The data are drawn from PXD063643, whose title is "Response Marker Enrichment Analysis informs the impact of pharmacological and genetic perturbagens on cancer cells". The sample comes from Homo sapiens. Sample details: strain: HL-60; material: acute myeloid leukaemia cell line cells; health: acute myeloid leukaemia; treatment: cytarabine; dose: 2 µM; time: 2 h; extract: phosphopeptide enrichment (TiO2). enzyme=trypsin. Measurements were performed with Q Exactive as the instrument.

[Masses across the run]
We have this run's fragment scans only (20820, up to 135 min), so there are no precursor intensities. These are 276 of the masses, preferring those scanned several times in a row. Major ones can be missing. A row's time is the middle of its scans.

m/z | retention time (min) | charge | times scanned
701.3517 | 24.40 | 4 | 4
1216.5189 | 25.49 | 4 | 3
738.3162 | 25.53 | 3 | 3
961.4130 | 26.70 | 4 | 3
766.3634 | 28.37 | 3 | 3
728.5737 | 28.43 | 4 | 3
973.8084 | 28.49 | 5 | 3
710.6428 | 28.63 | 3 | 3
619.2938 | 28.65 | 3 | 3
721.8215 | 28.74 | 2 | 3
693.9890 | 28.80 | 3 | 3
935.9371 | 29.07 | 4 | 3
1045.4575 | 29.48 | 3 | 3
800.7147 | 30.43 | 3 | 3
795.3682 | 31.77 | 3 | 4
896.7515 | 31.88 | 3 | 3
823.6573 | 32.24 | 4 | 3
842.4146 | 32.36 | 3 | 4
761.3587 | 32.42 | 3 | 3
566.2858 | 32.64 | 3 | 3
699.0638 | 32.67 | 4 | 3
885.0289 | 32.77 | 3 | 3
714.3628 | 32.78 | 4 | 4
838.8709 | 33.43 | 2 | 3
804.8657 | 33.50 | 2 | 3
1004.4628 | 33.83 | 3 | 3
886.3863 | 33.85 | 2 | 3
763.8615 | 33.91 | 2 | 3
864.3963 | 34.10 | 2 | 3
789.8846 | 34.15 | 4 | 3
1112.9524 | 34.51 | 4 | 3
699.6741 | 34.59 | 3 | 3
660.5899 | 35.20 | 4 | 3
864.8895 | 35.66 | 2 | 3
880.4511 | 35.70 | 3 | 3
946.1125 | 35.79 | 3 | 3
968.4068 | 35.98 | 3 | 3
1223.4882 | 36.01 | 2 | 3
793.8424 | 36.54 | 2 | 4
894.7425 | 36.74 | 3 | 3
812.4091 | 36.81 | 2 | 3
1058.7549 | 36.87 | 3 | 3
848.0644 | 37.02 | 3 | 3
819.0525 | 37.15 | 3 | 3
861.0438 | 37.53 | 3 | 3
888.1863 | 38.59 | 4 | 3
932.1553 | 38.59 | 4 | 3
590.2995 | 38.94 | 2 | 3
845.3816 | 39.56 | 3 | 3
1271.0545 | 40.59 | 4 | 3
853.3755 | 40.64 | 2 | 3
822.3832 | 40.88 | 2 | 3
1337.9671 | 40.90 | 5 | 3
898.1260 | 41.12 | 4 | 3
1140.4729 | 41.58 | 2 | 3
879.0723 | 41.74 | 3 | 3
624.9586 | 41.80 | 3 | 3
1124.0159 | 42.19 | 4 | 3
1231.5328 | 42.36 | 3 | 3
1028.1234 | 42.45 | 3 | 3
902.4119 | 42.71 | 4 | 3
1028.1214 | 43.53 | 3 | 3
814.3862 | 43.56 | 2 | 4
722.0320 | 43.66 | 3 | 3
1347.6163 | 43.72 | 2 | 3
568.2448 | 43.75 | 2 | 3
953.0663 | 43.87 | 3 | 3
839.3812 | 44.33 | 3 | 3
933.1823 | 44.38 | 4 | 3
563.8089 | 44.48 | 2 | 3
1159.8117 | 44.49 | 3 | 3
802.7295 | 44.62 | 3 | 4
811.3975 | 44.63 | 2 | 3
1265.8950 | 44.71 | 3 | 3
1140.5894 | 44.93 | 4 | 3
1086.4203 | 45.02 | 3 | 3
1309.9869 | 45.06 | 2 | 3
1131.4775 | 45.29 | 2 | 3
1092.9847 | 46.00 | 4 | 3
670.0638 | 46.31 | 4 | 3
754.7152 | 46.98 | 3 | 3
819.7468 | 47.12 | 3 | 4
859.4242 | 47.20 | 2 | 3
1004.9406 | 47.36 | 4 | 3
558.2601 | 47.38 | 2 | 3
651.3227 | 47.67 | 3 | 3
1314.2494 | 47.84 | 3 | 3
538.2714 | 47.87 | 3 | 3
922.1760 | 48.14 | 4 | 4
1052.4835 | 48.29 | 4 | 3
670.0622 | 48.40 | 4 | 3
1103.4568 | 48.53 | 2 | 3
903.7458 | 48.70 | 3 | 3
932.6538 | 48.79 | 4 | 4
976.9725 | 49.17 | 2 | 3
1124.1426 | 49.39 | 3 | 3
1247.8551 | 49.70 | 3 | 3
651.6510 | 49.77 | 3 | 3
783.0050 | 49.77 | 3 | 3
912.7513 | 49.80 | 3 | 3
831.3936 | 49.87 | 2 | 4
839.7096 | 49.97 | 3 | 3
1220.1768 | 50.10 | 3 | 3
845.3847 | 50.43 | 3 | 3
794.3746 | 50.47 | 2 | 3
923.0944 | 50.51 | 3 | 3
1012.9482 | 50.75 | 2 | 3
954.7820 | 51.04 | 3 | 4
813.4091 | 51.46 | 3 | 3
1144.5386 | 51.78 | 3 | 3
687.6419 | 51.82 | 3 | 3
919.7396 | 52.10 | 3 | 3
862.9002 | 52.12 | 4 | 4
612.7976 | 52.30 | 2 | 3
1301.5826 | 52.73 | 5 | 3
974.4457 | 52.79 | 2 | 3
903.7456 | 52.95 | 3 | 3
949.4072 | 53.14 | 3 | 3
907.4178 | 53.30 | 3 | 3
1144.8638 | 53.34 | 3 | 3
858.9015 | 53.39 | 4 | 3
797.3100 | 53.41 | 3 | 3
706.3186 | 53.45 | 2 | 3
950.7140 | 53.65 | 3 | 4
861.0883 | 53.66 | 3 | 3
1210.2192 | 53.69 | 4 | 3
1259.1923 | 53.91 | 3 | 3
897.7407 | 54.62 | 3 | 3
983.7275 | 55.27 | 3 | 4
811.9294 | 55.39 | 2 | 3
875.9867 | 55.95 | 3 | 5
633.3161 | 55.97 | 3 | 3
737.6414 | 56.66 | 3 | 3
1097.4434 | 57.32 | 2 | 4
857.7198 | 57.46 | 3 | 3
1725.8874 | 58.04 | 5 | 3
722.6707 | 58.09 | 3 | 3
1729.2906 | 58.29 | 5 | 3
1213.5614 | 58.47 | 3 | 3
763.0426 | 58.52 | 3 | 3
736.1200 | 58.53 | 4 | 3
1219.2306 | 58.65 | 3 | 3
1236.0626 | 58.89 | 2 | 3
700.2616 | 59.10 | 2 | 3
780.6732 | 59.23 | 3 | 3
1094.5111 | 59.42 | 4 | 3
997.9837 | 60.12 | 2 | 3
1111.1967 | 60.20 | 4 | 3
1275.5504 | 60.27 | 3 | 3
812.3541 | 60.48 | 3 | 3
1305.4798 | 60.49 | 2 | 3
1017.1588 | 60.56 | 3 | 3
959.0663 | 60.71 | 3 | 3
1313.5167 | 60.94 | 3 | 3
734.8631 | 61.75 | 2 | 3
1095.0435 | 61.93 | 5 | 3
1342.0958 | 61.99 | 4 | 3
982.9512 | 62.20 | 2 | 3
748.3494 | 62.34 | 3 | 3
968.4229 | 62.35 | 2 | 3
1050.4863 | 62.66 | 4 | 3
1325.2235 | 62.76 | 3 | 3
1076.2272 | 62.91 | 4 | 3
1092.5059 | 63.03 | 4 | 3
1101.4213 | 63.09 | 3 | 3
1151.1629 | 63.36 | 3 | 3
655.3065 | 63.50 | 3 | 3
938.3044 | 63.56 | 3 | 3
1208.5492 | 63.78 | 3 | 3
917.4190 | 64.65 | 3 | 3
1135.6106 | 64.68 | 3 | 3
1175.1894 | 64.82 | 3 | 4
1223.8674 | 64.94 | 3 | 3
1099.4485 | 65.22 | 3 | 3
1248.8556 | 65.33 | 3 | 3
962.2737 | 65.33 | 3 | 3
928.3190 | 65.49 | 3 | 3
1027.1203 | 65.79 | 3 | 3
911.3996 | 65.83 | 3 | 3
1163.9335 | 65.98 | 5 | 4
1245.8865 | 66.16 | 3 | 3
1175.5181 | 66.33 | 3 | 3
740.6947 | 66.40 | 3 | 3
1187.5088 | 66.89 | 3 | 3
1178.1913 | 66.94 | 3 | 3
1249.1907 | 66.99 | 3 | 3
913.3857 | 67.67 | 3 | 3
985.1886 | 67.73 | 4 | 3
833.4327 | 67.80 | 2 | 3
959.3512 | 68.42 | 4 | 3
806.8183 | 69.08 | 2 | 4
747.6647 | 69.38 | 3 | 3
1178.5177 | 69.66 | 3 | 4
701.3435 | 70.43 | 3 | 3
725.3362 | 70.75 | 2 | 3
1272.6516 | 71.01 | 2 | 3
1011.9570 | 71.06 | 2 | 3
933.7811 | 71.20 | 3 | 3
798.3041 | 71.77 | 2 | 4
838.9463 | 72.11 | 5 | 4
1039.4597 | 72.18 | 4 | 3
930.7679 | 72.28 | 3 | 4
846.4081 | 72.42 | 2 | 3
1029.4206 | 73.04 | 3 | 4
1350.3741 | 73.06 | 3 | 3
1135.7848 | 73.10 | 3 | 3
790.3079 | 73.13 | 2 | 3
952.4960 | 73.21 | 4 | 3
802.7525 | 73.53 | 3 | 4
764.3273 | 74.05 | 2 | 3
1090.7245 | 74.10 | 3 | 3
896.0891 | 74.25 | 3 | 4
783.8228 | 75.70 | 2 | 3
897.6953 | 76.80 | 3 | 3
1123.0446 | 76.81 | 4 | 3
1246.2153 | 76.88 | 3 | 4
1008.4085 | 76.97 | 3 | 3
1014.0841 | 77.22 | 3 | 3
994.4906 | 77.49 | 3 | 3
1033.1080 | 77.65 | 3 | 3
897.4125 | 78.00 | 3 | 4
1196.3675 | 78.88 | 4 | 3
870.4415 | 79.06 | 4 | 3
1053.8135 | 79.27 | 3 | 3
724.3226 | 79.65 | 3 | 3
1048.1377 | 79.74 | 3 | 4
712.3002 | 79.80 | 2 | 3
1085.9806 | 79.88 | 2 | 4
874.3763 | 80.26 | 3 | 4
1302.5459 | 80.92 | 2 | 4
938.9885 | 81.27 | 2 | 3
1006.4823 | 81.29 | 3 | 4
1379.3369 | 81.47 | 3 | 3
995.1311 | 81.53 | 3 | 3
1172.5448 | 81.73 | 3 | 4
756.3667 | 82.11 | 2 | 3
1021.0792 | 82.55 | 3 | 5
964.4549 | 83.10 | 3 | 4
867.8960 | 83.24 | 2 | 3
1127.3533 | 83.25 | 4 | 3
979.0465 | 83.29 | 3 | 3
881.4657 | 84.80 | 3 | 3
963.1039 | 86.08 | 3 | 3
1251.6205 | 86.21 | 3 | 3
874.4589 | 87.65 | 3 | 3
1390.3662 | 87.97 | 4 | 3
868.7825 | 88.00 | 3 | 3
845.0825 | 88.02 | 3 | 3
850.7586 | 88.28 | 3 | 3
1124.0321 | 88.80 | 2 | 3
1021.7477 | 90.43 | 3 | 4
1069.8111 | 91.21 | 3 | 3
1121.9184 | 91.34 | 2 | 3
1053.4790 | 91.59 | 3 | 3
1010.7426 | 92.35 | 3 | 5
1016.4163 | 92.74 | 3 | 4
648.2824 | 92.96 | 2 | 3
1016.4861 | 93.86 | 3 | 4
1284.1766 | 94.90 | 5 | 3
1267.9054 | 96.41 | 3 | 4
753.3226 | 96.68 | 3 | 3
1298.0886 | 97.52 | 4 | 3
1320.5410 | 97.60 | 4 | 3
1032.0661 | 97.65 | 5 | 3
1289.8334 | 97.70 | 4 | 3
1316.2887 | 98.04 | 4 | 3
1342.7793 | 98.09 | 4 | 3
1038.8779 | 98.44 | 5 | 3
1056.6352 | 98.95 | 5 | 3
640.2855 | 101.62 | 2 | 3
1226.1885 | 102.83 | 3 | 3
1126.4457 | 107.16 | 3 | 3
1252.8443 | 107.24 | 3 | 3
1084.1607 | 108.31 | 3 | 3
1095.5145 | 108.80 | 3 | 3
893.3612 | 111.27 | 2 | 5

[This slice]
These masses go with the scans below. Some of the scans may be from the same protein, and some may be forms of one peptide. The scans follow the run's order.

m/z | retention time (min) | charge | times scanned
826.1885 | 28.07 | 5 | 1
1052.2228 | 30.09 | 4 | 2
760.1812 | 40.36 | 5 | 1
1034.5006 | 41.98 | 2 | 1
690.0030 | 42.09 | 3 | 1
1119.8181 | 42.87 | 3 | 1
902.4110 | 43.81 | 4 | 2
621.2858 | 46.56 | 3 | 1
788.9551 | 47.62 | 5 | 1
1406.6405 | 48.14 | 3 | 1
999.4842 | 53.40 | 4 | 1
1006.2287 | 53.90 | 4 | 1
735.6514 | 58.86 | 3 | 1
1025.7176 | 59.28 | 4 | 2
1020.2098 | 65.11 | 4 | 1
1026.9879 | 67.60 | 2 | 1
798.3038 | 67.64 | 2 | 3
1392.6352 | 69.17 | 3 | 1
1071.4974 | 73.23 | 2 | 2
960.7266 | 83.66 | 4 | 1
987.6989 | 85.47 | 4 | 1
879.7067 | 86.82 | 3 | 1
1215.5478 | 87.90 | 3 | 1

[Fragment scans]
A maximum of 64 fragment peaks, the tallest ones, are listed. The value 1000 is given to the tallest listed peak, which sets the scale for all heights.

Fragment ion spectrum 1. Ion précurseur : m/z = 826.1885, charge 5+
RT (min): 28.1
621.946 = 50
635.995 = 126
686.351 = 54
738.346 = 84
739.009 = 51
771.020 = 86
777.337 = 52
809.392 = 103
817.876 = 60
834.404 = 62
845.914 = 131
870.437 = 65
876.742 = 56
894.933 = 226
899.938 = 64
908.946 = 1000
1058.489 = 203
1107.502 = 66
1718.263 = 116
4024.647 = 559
Assignment: SPRPQQDPARPQEPTMPPPETPSEGRQPS(ph)PSPSPTER selected as M+1
Match confidence: 50%
Protein: Protein PML (PML, P29590), if the peptide is right
Labelled peaks: y6 at 686.351; y8 at 870.437; y13++ at 738.346; y19++ at 1058.489; b7 at 809.392; b16++ at 908.946; y16-H3PO4++ at 845.914; b16-H2O++ at 899.938

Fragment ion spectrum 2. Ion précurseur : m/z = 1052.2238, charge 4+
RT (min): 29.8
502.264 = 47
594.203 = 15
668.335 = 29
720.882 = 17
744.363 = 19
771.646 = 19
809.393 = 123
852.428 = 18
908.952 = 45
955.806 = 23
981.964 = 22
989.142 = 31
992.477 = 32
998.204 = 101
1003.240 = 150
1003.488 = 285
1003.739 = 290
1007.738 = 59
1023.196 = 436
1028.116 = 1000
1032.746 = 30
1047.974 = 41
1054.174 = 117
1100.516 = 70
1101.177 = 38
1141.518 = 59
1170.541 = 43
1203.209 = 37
Assignment: SPRPQQDPARPQEPTMPPPETPSEGRQPS(ph)PSPS(ph)PTER
Match confidence: 15%
Alternatives: SPRPQQDPARPQEPTMPPPET(ph)PSEGRQPSPSPS(ph)PTER (confidence 10%); SPRPQQDPARPQEPTMPPPETPSEGRQPSPS(ph)PS(ph)PTER (confidence 5%); SPRPQQDPARPQEPTMPPPETPSEGRQPS(ph)PS(ph)PSPTER (confidence 5%)
Protein: Protein PML (PML, P29590), if the peptide is right
Labelled peaks (first sequence): y4 at 502.264; b7 at 809.393; b13++ at 744.363; b16++ at 908.952; y6-H3PO4 at 668.335; y8-H3PO4 at 852.428; precursor-NH3++++ at 1047.974

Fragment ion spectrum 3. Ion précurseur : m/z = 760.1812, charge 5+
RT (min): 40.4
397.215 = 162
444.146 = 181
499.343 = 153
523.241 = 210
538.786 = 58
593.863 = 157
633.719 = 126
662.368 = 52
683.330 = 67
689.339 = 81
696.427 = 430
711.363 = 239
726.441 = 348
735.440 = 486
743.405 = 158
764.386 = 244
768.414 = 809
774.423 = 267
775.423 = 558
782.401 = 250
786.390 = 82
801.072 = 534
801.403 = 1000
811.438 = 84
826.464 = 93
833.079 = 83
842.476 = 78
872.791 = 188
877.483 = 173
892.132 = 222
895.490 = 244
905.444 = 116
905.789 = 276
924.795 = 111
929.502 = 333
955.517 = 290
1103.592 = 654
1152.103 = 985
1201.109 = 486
Assignment: QLPALDGSLMGPESPPAQEEEAPVS(ph)PHKKPAPQKR
Match confidence: 90%
Protein: Protein KRI1 homolog (KRI1, Q8N9T8)
Labelled peaks: y10++ at 593.863; y13++ at 775.423; y21++ at 1201.109; y21+++ at 801.072; y24+++ at 905.444; b8 at 782.401; b9 at 895.490; y13-H3PO4++ at 726.441; y17-H3PO4++ at 955.517; y20-H3PO4++ at 1103.592; b8-H2O at 764.386; b9-H2O at 877.483; y21+++ M+1 at 801.403

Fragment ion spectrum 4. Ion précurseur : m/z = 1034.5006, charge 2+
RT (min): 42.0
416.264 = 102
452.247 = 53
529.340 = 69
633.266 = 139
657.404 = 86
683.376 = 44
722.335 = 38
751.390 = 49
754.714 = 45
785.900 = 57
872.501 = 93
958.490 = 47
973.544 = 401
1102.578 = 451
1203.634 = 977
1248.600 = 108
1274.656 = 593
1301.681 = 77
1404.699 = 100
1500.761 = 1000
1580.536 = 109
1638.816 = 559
Assignment: VLTSS(ph)PEATETSQQLQLR
Match confidence: 70%
Alternatives: VLTS(ph)SPEATETSQQLQLR (confidence 20%); VLT(ph)SSPEATETSQQLQLR (confidence 10%)
Protein: NFATC2-interacting protein (NFATC2IP, Q8NCF5)
Labelled peaks (first sequence): y3 at 416.264; y4 at 529.340; y5 at 657.404; y7 at 872.501; y8 at 973.544; y9 at 1102.578; y10 at 1203.634; y11 at 1274.656; y13 at 1500.761

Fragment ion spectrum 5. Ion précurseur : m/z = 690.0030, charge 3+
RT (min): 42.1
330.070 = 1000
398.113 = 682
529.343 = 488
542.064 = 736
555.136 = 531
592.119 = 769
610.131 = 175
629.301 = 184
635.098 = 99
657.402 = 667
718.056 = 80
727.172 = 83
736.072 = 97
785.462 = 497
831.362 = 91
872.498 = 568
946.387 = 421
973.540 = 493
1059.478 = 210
Assignment: VLTSS(ph)PEATETSQQLQLR
Match confidence: 55%
Alternatives: VLTS(ph)SPEATETSQQLQLR (confidence 15%); VLTSSPEAT(ph)ETSQQLQLR (confidence 15%); VLT(ph)SSPEATETSQQLQLR (confidence 5%)
Protein: NFATC2-interacting protein (NFATC2IP, Q8NCF5)
Labelled peaks (first sequence): y4 at 529.343; y5 at 657.402; y6 at 785.462; y7 at 872.498; y8 at 973.540

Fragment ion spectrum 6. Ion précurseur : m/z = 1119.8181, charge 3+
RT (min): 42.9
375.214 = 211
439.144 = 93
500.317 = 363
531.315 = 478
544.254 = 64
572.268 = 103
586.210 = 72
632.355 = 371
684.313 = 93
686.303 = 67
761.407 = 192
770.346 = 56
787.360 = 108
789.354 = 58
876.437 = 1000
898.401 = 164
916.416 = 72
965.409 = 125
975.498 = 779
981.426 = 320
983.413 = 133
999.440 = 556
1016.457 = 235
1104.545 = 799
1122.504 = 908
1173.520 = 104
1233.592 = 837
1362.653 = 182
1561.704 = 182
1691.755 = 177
Assignment: SNIQENTQTPTVQEES(ph)EEEEVDETGVEVK
Match confidence: 70%
Alternatives: SNIQENTQTPT(ph)VQEESEEEEVDETGVEVK (confidence 20%)
Protein: Nascent polypeptide-associated complex subunit alpha (NACA, Q13765)
Labelled peaks (first sequence): y5 at 531.315; y6 at 632.355; y7 at 761.407; y8 at 876.437; y9 at 975.498; y10 at 1104.545; y11 at 1233.592; y12 at 1362.653; b5 at 572.268; b6 at 686.303; b7 at 787.360; b9 at 1016.457; y10-NH3++ at 544.254; y20-H3PO4++ at 1122.504; b7-NH3 at 770.346; b8-NH3 at 898.401; b9-NH3 at 999.440

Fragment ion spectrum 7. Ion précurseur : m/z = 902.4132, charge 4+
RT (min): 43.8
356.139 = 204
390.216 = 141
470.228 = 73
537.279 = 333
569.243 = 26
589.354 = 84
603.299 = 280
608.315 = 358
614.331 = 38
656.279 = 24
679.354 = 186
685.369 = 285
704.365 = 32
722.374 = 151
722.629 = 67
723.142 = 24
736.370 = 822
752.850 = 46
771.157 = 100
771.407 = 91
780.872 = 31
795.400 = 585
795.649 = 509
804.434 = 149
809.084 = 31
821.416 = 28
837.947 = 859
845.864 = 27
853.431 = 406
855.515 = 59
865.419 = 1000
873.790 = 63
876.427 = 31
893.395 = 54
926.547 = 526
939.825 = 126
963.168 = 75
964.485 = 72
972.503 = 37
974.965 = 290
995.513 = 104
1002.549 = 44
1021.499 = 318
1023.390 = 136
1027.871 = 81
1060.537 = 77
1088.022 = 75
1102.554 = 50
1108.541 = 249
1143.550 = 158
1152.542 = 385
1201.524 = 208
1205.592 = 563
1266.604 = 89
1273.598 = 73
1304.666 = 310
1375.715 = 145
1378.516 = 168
Assignment: KLPPPPPQAPPEEENES(ph)EPEEPSGVEGAAFQSR
Match confidence: 90%
Protein: Lysine-specific histone demethylase 1A (KDM1A, O60341)
Labelled peaks: y4 at 537.279; y5 at 608.315; y6 at 679.354; y7 at 736.370; y8 at 865.419; y9 at 964.485; y10 at 1021.499; y11 at 1108.541; y12 at 1205.592; y12++ at 603.299; y15++ at 780.872; b8 at 855.515; b9 at 926.547; b21++ at 1201.524; b18-H3PO4++ at 974.965; b20-H3PO4++ at 1088.022; b21-H3PO4++ at 1152.542; int(PSGVE) at 470.228; int(PPPPPQ) at 614.331

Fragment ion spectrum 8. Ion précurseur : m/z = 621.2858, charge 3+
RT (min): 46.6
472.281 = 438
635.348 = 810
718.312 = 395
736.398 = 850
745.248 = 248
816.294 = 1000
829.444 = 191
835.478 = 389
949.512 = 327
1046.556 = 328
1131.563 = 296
Assignment: HDS(ph)PDLAPNVTYSLPR
Match confidence: 90%
Protein: BUD13 homolog (BUD13, Q9BRD0)
Labelled peaks: y4 at 472.281; y5 at 635.348; y6 at 736.398; y7 at 835.478; y8 at 949.512; y9 at 1046.556; b6 at 745.248; b7 at 816.294; b7-H3PO4 at 718.312

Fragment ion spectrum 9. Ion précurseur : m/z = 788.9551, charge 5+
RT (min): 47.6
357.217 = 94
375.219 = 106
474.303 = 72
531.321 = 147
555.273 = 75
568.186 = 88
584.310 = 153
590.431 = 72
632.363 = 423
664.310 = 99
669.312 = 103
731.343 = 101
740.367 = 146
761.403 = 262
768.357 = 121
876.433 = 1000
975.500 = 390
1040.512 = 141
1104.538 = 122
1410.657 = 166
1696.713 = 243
Assignment: VQGEAVSNIQENTQT(ph)PTVQEESEEEEVDETGVEVK
Match confidence: 30%
Alternatives: VQGEAVSNIQENTQTPTVQEES(ph)EEEEVDETGVEVK (confidence 10%); VQGEAVSNIQENT(ph)QTPTVQEESEEEEVDETGVEVK (confidence 5%); VQGEAVSNIQENTQTPT(ph)VQEESEEEEVDETGVEVK (confidence 5%)
Protein: Nascent polypeptide-associated complex subunit alpha (NACA, Q13765), if the peptide is right
Labelled peaks (first sequence): y3 at 375.219; y5 at 531.321; y6 at 632.363; y7 at 761.403; y8 at 876.433; y9 at 975.500; y10 at 1104.538; b6 at 584.310; y3-H2O at 357.217; b8-NH3 at 768.357

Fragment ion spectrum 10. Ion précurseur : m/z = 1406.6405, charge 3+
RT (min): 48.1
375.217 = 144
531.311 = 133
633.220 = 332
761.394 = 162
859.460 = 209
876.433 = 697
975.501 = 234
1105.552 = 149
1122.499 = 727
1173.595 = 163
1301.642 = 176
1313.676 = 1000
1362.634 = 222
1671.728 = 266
Assignment: FKVQGEAVSNIQENTQTPTVQEES(ph)EEEEVDETGVEVK selected as M+2
Match confidence: 25%
Alternatives: FKVQGEAVSNIQENTQTPT(ph)VQEESEEEEVDETGVEVK selected as M+2 (confidence 25%); FKVQGEAVSNIQENTQT(ph)PTVQEESEEEEVDETGVEVK selected as M+2 (confidence 5%)
Protein: Nascent polypeptide-associated complex subunit alpha (NACA, Q13765), if the peptide is right
Labelled peaks (first sequence): y3 at 375.217; y5 at 531.311; y7 at 761.394; y8 at 876.433; y9 at 975.501; y12 at 1362.634; b8 at 859.460; y20-H3PO4++ at 1122.499

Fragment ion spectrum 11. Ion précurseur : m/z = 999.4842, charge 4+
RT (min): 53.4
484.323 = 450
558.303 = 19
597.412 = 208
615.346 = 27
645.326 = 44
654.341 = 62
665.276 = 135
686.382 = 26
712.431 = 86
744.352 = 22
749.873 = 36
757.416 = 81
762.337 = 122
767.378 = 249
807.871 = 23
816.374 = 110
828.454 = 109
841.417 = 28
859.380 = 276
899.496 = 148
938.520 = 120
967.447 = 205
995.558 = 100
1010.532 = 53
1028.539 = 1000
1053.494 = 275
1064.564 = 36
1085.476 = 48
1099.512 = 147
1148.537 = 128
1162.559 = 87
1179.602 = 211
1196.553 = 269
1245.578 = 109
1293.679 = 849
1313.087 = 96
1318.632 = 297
Assignment: no reliable match

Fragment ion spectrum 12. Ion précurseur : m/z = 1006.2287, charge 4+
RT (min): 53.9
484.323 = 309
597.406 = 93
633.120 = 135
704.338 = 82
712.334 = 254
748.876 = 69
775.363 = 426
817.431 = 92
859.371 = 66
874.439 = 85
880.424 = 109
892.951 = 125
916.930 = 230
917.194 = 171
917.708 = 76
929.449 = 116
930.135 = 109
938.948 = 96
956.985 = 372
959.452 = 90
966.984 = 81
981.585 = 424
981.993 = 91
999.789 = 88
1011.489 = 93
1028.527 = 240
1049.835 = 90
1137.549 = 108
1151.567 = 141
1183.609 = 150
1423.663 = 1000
Assignment: AVSPPHLDGPPS(ph)PRS(ph)PVIGSEVFLPNSNHVASGAGEAGR selected as M+2
Match confidence: 20%
Alternatives: AVS(ph)PPHLDGPPSPRS(ph)PVIGSEVFLPNSNHVASGAGEAGR selected as M+2 (confidence 15%); AVS(ph)PPHLDGPPS(ph)PRSPVIGSEVFLPNSNHVASGAGEAGR selected as M+2 (confidence 10%); AVSPPHLDGPPS(ph)PRSPVIGS(ph)EVFLPNSNHVASGAGEAGR selected as M+2 (confidence 5%)
Protein: a variant or close relative of Protein PML (PML, P29590), if the peptide is right
Labelled peaks (first sequence): y8 at 704.338; y9 at 775.363; y11 at 1011.489; y15 at 1423.663; y15++ at 712.334; b8 at 817.431; b9 at 874.439; b12-H3PO4 at 1137.549

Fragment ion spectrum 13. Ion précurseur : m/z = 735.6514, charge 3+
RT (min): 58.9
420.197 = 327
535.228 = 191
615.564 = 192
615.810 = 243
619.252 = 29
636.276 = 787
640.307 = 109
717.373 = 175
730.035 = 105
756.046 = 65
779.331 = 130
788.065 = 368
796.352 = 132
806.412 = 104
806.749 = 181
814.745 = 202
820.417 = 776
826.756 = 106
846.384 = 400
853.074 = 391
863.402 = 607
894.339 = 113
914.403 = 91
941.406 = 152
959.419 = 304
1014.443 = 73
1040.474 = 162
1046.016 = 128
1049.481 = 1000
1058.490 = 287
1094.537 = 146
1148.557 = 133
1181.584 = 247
Assignment: QIANS(ph)QDGYVWQVTDMNR
Match confidence: 90%
Protein: RNA-binding protein RO60 (RO60, P10155)
Labelled peaks: y3 at 420.197; y4 at 535.228; y5 at 636.276; y7 at 863.402; y8 at 1049.481; y9 at 1148.557; b8 at 894.339; y5-NH3 at 619.252; y7-NH3 at 846.384; b8-H3PO4 at 796.352; b9-H3PO4 at 959.419; b10-H3PO4 at 1058.490

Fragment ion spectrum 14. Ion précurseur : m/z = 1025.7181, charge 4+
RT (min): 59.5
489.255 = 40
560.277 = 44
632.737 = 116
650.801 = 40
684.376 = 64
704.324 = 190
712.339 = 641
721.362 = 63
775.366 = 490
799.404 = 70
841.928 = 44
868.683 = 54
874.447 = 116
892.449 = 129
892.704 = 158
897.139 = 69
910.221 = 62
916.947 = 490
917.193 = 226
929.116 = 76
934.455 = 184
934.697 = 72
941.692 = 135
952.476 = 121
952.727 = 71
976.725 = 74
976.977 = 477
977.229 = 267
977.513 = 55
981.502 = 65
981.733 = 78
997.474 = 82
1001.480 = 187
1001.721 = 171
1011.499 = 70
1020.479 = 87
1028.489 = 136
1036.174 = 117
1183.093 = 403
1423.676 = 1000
Assignment: AVS(ph)PPHLDGPPS(ph)PRS(ph)PVIGSEVFLPNSNHVASGAGEAGR
Match confidence: 75%
Protein: a variant or close relative of Protein PML (PML, P29590), if the peptide is right
Labelled peaks: y6 at 560.277; y8 at 704.324; y9 at 775.366; y10 at 874.447; y11 at 1011.499; y15 at 1423.676; y15++ at 712.339; y21++ at 1028.489; y24++ at 1183.093; y27+++ at 929.116; b7-H3PO4 at 684.376; b8-H3PO4 at 799.404

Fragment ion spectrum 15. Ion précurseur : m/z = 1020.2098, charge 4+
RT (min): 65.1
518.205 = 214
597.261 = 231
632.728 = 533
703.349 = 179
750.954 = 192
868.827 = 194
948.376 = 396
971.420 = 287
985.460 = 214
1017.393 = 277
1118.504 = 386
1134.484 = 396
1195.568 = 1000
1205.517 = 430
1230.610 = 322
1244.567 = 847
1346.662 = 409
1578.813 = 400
Assignment: HSSEESGYASVAGQSLPGPMVDQSPSVSTSFGLSAMS(ph)PTK
Match confidence: 50%
Alternatives: HSSEESGYASVAGQSLPGPMVDQSPSVSTSFGLS(ph)AMSPTK (confidence 5%)
Protein: Zinc finger and BTB domain-containing protein 16 (ZBTB16, Q05516), if the peptide is right
Labelled peaks (first sequence): y10 at 1118.504; y24++ at 1244.567; b9 at 948.376; b10++ at 518.205; b11 at 1134.484; b12 at 1205.517; y7-H3PO4 at 703.349; y24-H3PO4++ at 1195.568; b10-H2O at 1017.393

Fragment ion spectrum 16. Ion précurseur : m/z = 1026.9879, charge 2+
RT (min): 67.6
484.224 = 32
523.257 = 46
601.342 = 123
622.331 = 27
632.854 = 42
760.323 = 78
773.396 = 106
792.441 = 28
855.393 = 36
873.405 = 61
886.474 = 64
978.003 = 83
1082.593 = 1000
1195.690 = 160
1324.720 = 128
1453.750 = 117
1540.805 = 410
Assignment: S(ph)PTFSEELPVLGDGQQLR
Match confidence: 85%
Protein: Spindle and centriole-associated protein 1 (SPICE1, Q8N0Z3)
Labelled peaks: y5 at 601.342; y7 at 773.396; y8 at 886.474; y10 at 1082.593; y11 at 1195.690; y12 at 1324.720; y13 at 1453.750; y14 at 1540.805; b7-H3PO4 at 760.323; b8-H3PO4 at 873.405; precursor-H3PO4++ at 978.003

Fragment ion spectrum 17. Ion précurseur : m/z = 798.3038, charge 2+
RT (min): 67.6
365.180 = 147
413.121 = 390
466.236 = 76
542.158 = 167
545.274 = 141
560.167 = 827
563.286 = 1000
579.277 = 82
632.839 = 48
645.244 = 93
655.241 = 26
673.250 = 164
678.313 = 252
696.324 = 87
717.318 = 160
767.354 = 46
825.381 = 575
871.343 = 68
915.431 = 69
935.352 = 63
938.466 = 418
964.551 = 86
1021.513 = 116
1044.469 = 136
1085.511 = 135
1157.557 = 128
Assignment: (ac)-S(ph)GDEM(ox)IFDPTMSK
Match confidence: 99%
Protein: Eukaryotic translation initiation factor 2 subunit 2 (EIF2S2, P20042)
Labelled peaks: y4 at 466.236; y5 at 563.286; y6 at 678.313; y7 at 825.381; y8 at 938.466; y9 at 1085.511; y5-H2O at 545.274; b5-H3PO4 at 560.167; b6-H3PO4 at 673.250; b8-H3PO4 at 935.352

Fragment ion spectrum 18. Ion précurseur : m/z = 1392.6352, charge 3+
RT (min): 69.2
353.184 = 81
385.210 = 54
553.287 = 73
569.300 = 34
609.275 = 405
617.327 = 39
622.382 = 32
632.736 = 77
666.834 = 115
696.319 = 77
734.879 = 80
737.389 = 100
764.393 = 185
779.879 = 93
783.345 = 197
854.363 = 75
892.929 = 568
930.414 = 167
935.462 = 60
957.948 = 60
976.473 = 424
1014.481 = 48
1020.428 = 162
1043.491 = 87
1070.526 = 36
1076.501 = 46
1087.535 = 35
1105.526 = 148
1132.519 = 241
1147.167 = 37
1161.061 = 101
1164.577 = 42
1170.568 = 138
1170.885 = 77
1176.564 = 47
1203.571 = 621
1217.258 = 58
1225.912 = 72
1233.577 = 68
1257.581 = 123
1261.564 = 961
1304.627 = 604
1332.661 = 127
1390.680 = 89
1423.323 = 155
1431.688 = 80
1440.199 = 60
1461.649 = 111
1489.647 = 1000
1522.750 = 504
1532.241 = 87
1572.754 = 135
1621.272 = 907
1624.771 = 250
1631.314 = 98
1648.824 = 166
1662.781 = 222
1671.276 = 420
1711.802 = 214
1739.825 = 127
Assignment: LAEAPSPAPT(ph)PSPTPVEDLGPQTSTSPGRLS(ph)PDFAEELR selected as M+1
Match confidence: 30%
Alternatives: LAEAPSPAPTPS(ph)PTPVEDLGPQTSTSPGRLS(ph)PDFAEELR selected as M+1 (confidence 25%); LAEAPSPAPTPSPT(ph)PVEDLGPQTSTSPGRLS(ph)PDFAEELR selected as M+1 (confidence 5%)
Protein: a variant or close relative of Protein scribble homolog (SCRIB, Q14160), if the peptide is right
Labelled peaks (first sequence): y5 at 617.327; y6 at 764.393; y8 at 976.473; y26++ at 1440.199; y28++ at 1532.241; y30++ at 1671.276; b4 at 385.210; b6 at 569.300; b8 at 737.389; y13-H3PO4++ at 734.879; y21-NH3++ at 1161.061; y26-NH3++ at 1431.688; y30-NH3++ at 1662.781; b18-H3PO4 at 1739.825

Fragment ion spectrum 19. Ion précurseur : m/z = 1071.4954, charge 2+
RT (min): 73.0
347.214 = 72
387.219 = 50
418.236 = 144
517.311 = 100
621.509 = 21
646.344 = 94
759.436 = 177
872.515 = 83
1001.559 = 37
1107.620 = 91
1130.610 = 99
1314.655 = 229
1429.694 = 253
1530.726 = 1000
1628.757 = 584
Assignment: SVDLVTDS(ph)DEEILEVATAR
Match confidence: 98%
Protein: NFATC2-interacting protein (NFATC2IP, Q8NCF5)
Labelled peaks: y4 at 418.236; y5 at 517.311; y6 at 646.344; y7 at 759.436; y8 at 872.515; y9 at 1001.559; y10 at 1130.610; y12-H3PO4 at 1314.655; y13-H3PO4 at 1429.694; y14-H3PO4 at 1530.726

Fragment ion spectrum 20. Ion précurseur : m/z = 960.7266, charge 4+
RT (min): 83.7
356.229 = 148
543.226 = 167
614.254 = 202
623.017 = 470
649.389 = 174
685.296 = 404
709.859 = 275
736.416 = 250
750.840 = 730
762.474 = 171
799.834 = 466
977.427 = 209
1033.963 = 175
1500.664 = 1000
Assignment: LLEPPVLTLDPNDENLILEIPDEKEEATSNS(ph)PSK
Match confidence: 40%
Alternatives: LLEPPVLTLDPNDENLILEIPDEKEEATSNSPS(ph)K (confidence 5%); LLEPPVLTLDPNDENLILEIPDEKEEATS(ph)NSPSK (confidence 5%)
Protein: Transcription initiation factor TFIID subunit 1 (TAF1, P21675), if the peptide is right
Labelled peaks (first sequence): y14++ at 799.834; y16+++ at 614.254; y17++ at 977.427; y18++ at 1033.963; b6 at 649.389; b7 at 762.474; y14-H3PO4 at 1500.664; y14-H3PO4++ at 750.840

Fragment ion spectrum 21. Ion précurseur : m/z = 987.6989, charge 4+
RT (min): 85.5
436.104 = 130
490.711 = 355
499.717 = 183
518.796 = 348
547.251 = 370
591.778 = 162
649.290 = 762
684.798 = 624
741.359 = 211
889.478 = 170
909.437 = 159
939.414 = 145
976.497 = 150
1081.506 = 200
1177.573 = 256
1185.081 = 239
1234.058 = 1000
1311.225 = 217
Assignment: KHSDNEAESIADALSSTSNILASEFFEEEKQES(ph)PK
Match confidence: 50%
Alternatives: KHSDNEAESIADALSSTSNILAS(ph)EFFEEEKQESPK (confidence 5%)
Protein: PHD finger protein 3 (PHF3, Q92576), if the peptide is right
Labelled peaks (first sequence): y15++ at 939.414; y21++ at 1234.058; b9++ at 499.717; b11++ at 591.778; b12++ at 649.290; b14++ at 741.359; y21-H3PO4++ at 1185.081; b9-H2O++ at 490.711; b10-H2O++ at 547.251

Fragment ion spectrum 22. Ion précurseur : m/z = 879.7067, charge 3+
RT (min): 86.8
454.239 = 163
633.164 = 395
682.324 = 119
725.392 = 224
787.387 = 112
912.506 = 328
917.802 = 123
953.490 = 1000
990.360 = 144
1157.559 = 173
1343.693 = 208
Assignment: QTEVETVMS(ph)EVS(ph)GFPMPQLDPR
Match confidence: 40%
Protein: Bystin (BYSL, Q13895), if the peptide is right
Labelled peaks: y6 at 725.392; y8 at 953.490; y10 at 1157.559; b7 at 787.387; int(PMPQLD) at 682.324

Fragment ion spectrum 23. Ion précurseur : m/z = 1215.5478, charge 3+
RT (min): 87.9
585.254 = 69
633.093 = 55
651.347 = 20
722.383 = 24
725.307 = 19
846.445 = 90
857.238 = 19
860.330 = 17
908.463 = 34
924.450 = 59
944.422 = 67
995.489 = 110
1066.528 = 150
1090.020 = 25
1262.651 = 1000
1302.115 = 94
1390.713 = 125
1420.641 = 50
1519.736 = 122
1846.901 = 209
Assignment: GSS(ph)LSIHS(ph)LPSGPSSPFPTEEQPVASWALSFER
Match confidence: 10%
Alternatives: GS(ph)SLSIHS(ph)LPSGPSSPFPTEEQPVASWALSFER (confidence 10%); GSSLS(ph)IHS(ph)LPSGPSSPFPTEEQPVASWALSFER (confidence 10%); GS(ph)SLS(ph)IHSLPSGPSSPFPTEEQPVASWALSFER (confidence 10%)
Protein: Regulator of G-protein signaling 14 (RGS14, O43566), if the peptide is right
Labelled peaks (first sequence): y5 at 651.347; y6 at 722.383; y7 at 908.463; y8 at 995.489; y9 at 1066.528; y11 at 1262.651; y12 at 1390.713; y13 at 1519.736; y16 at 1846.901; y24++ at 1302.115; b9-H3PO4 at 944.422; int(PTEEQ) at 585.254

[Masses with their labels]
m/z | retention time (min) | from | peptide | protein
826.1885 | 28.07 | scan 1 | SPRPQQDPARPQEPTMPPPETPSEGRQPS(ph)PSPSPTER selected as M+1 (uncertain) | PML, if the peptide is right
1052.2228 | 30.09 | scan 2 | SPRPQQDPARPQEPTMPPPETPSEGRQPS(ph)PSPS(ph)PTER (only a guess) | PML, if the peptide is right
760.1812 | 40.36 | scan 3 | QLPALDGSLMGPESPPAQEEEAPVS(ph)PHKKPAPQKR | KRI1
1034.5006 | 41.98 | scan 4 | VLTSS(ph)PEATETSQQLQLR (site uncertain) | NFATC2IP
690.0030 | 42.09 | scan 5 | VLTSS(ph)PEATETSQQLQLR (site uncertain) | NFATC2IP
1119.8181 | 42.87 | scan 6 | SNIQENTQTPTVQEES(ph)EEEEVDETGVEVK (site uncertain) | NACA
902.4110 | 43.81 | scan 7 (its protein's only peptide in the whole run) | KLPPPPPQAPPEEENES(ph)EPEEPSGVEGAAFQSR | KDM1A (rests on one peptide)
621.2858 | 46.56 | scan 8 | HDS(ph)PDLAPNVTYSLPR | BUD13
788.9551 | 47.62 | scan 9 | VQGEAVSNIQENTQT(ph)PTVQEESEEEEVDETGVEVK (only a guess) | NACA, if the peptide is right
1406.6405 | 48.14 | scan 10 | FKVQGEAVSNIQENTQTPTVQEES(ph)EEEEVDETGVEVK selected as M+2 (only a guess) | NACA, if the peptide is right
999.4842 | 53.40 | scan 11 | unlabelled | -
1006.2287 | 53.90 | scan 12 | AVSPPHLDGPPS(ph)PRS(ph)PVIGSEVFLPNSNHVASGAGEAGR selected as M+2 (only a guess) | a variant or close relative of PML, if the peptide is right
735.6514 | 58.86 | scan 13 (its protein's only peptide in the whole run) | QIANS(ph)QDGYVWQVTDMNR | RO60 (rests on one peptide)
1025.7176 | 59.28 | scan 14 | AVS(ph)PPHLDGPPS(ph)PRS(ph)PVIGSEVFLPNSNHVASGAGEAGR (uncertain) | a variant or close relative of PML, if the peptide is right
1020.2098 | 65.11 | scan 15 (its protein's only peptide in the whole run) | HSSEESGYASVAGQSLPGPMVDQSPSVSTSFGLSAMS(ph)PTK (uncertain) | ZBTB16, if the peptide is right (rests on one peptide)
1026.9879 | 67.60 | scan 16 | S(ph)PTFSEELPVLGDGQQLR | SPICE1
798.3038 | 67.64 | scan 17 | (ac)-S(ph)GDEM(ox)IFDPTMSK | EIF2S2
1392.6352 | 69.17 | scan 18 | LAEAPSPAPT(ph)PSPTPVEDLGPQTSTSPGRLS(ph)PDFAEELR selected as M+1 (only a guess) | a variant or close relative of SCRIB, if the peptide is right
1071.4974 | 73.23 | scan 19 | SVDLVTDS(ph)DEEILEVATAR | NFATC2IP
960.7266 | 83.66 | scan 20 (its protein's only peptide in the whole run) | LLEPPVLTLDPNDENLILEIPDEKEEATSNS(ph)PSK (only a guess) | TAF1, if the peptide is right (rests on one peptide)
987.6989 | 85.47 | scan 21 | KHSDNEAESIADALSSTSNILASEFFEEEKQES(ph)PK (uncertain) | PHF3, if the peptide is right
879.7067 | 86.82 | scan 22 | QTEVETVMS(ph)EVS(ph)GFPMPQLDPR (only a guess) | BYSL, if the peptide is right
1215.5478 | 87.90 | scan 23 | GSS(ph)LSIHS(ph)LPSGPSSPFPTEEQPVASWALSFER (only a guess) | RGS14, if the peptide is right

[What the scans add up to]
- Scans 4, 5 and 19: 2 peptides of NFATC2-interacting protein (NFATC2IP, Q8NCF5). These scans cover residues 47-65 and 334-351 of its 419 residues.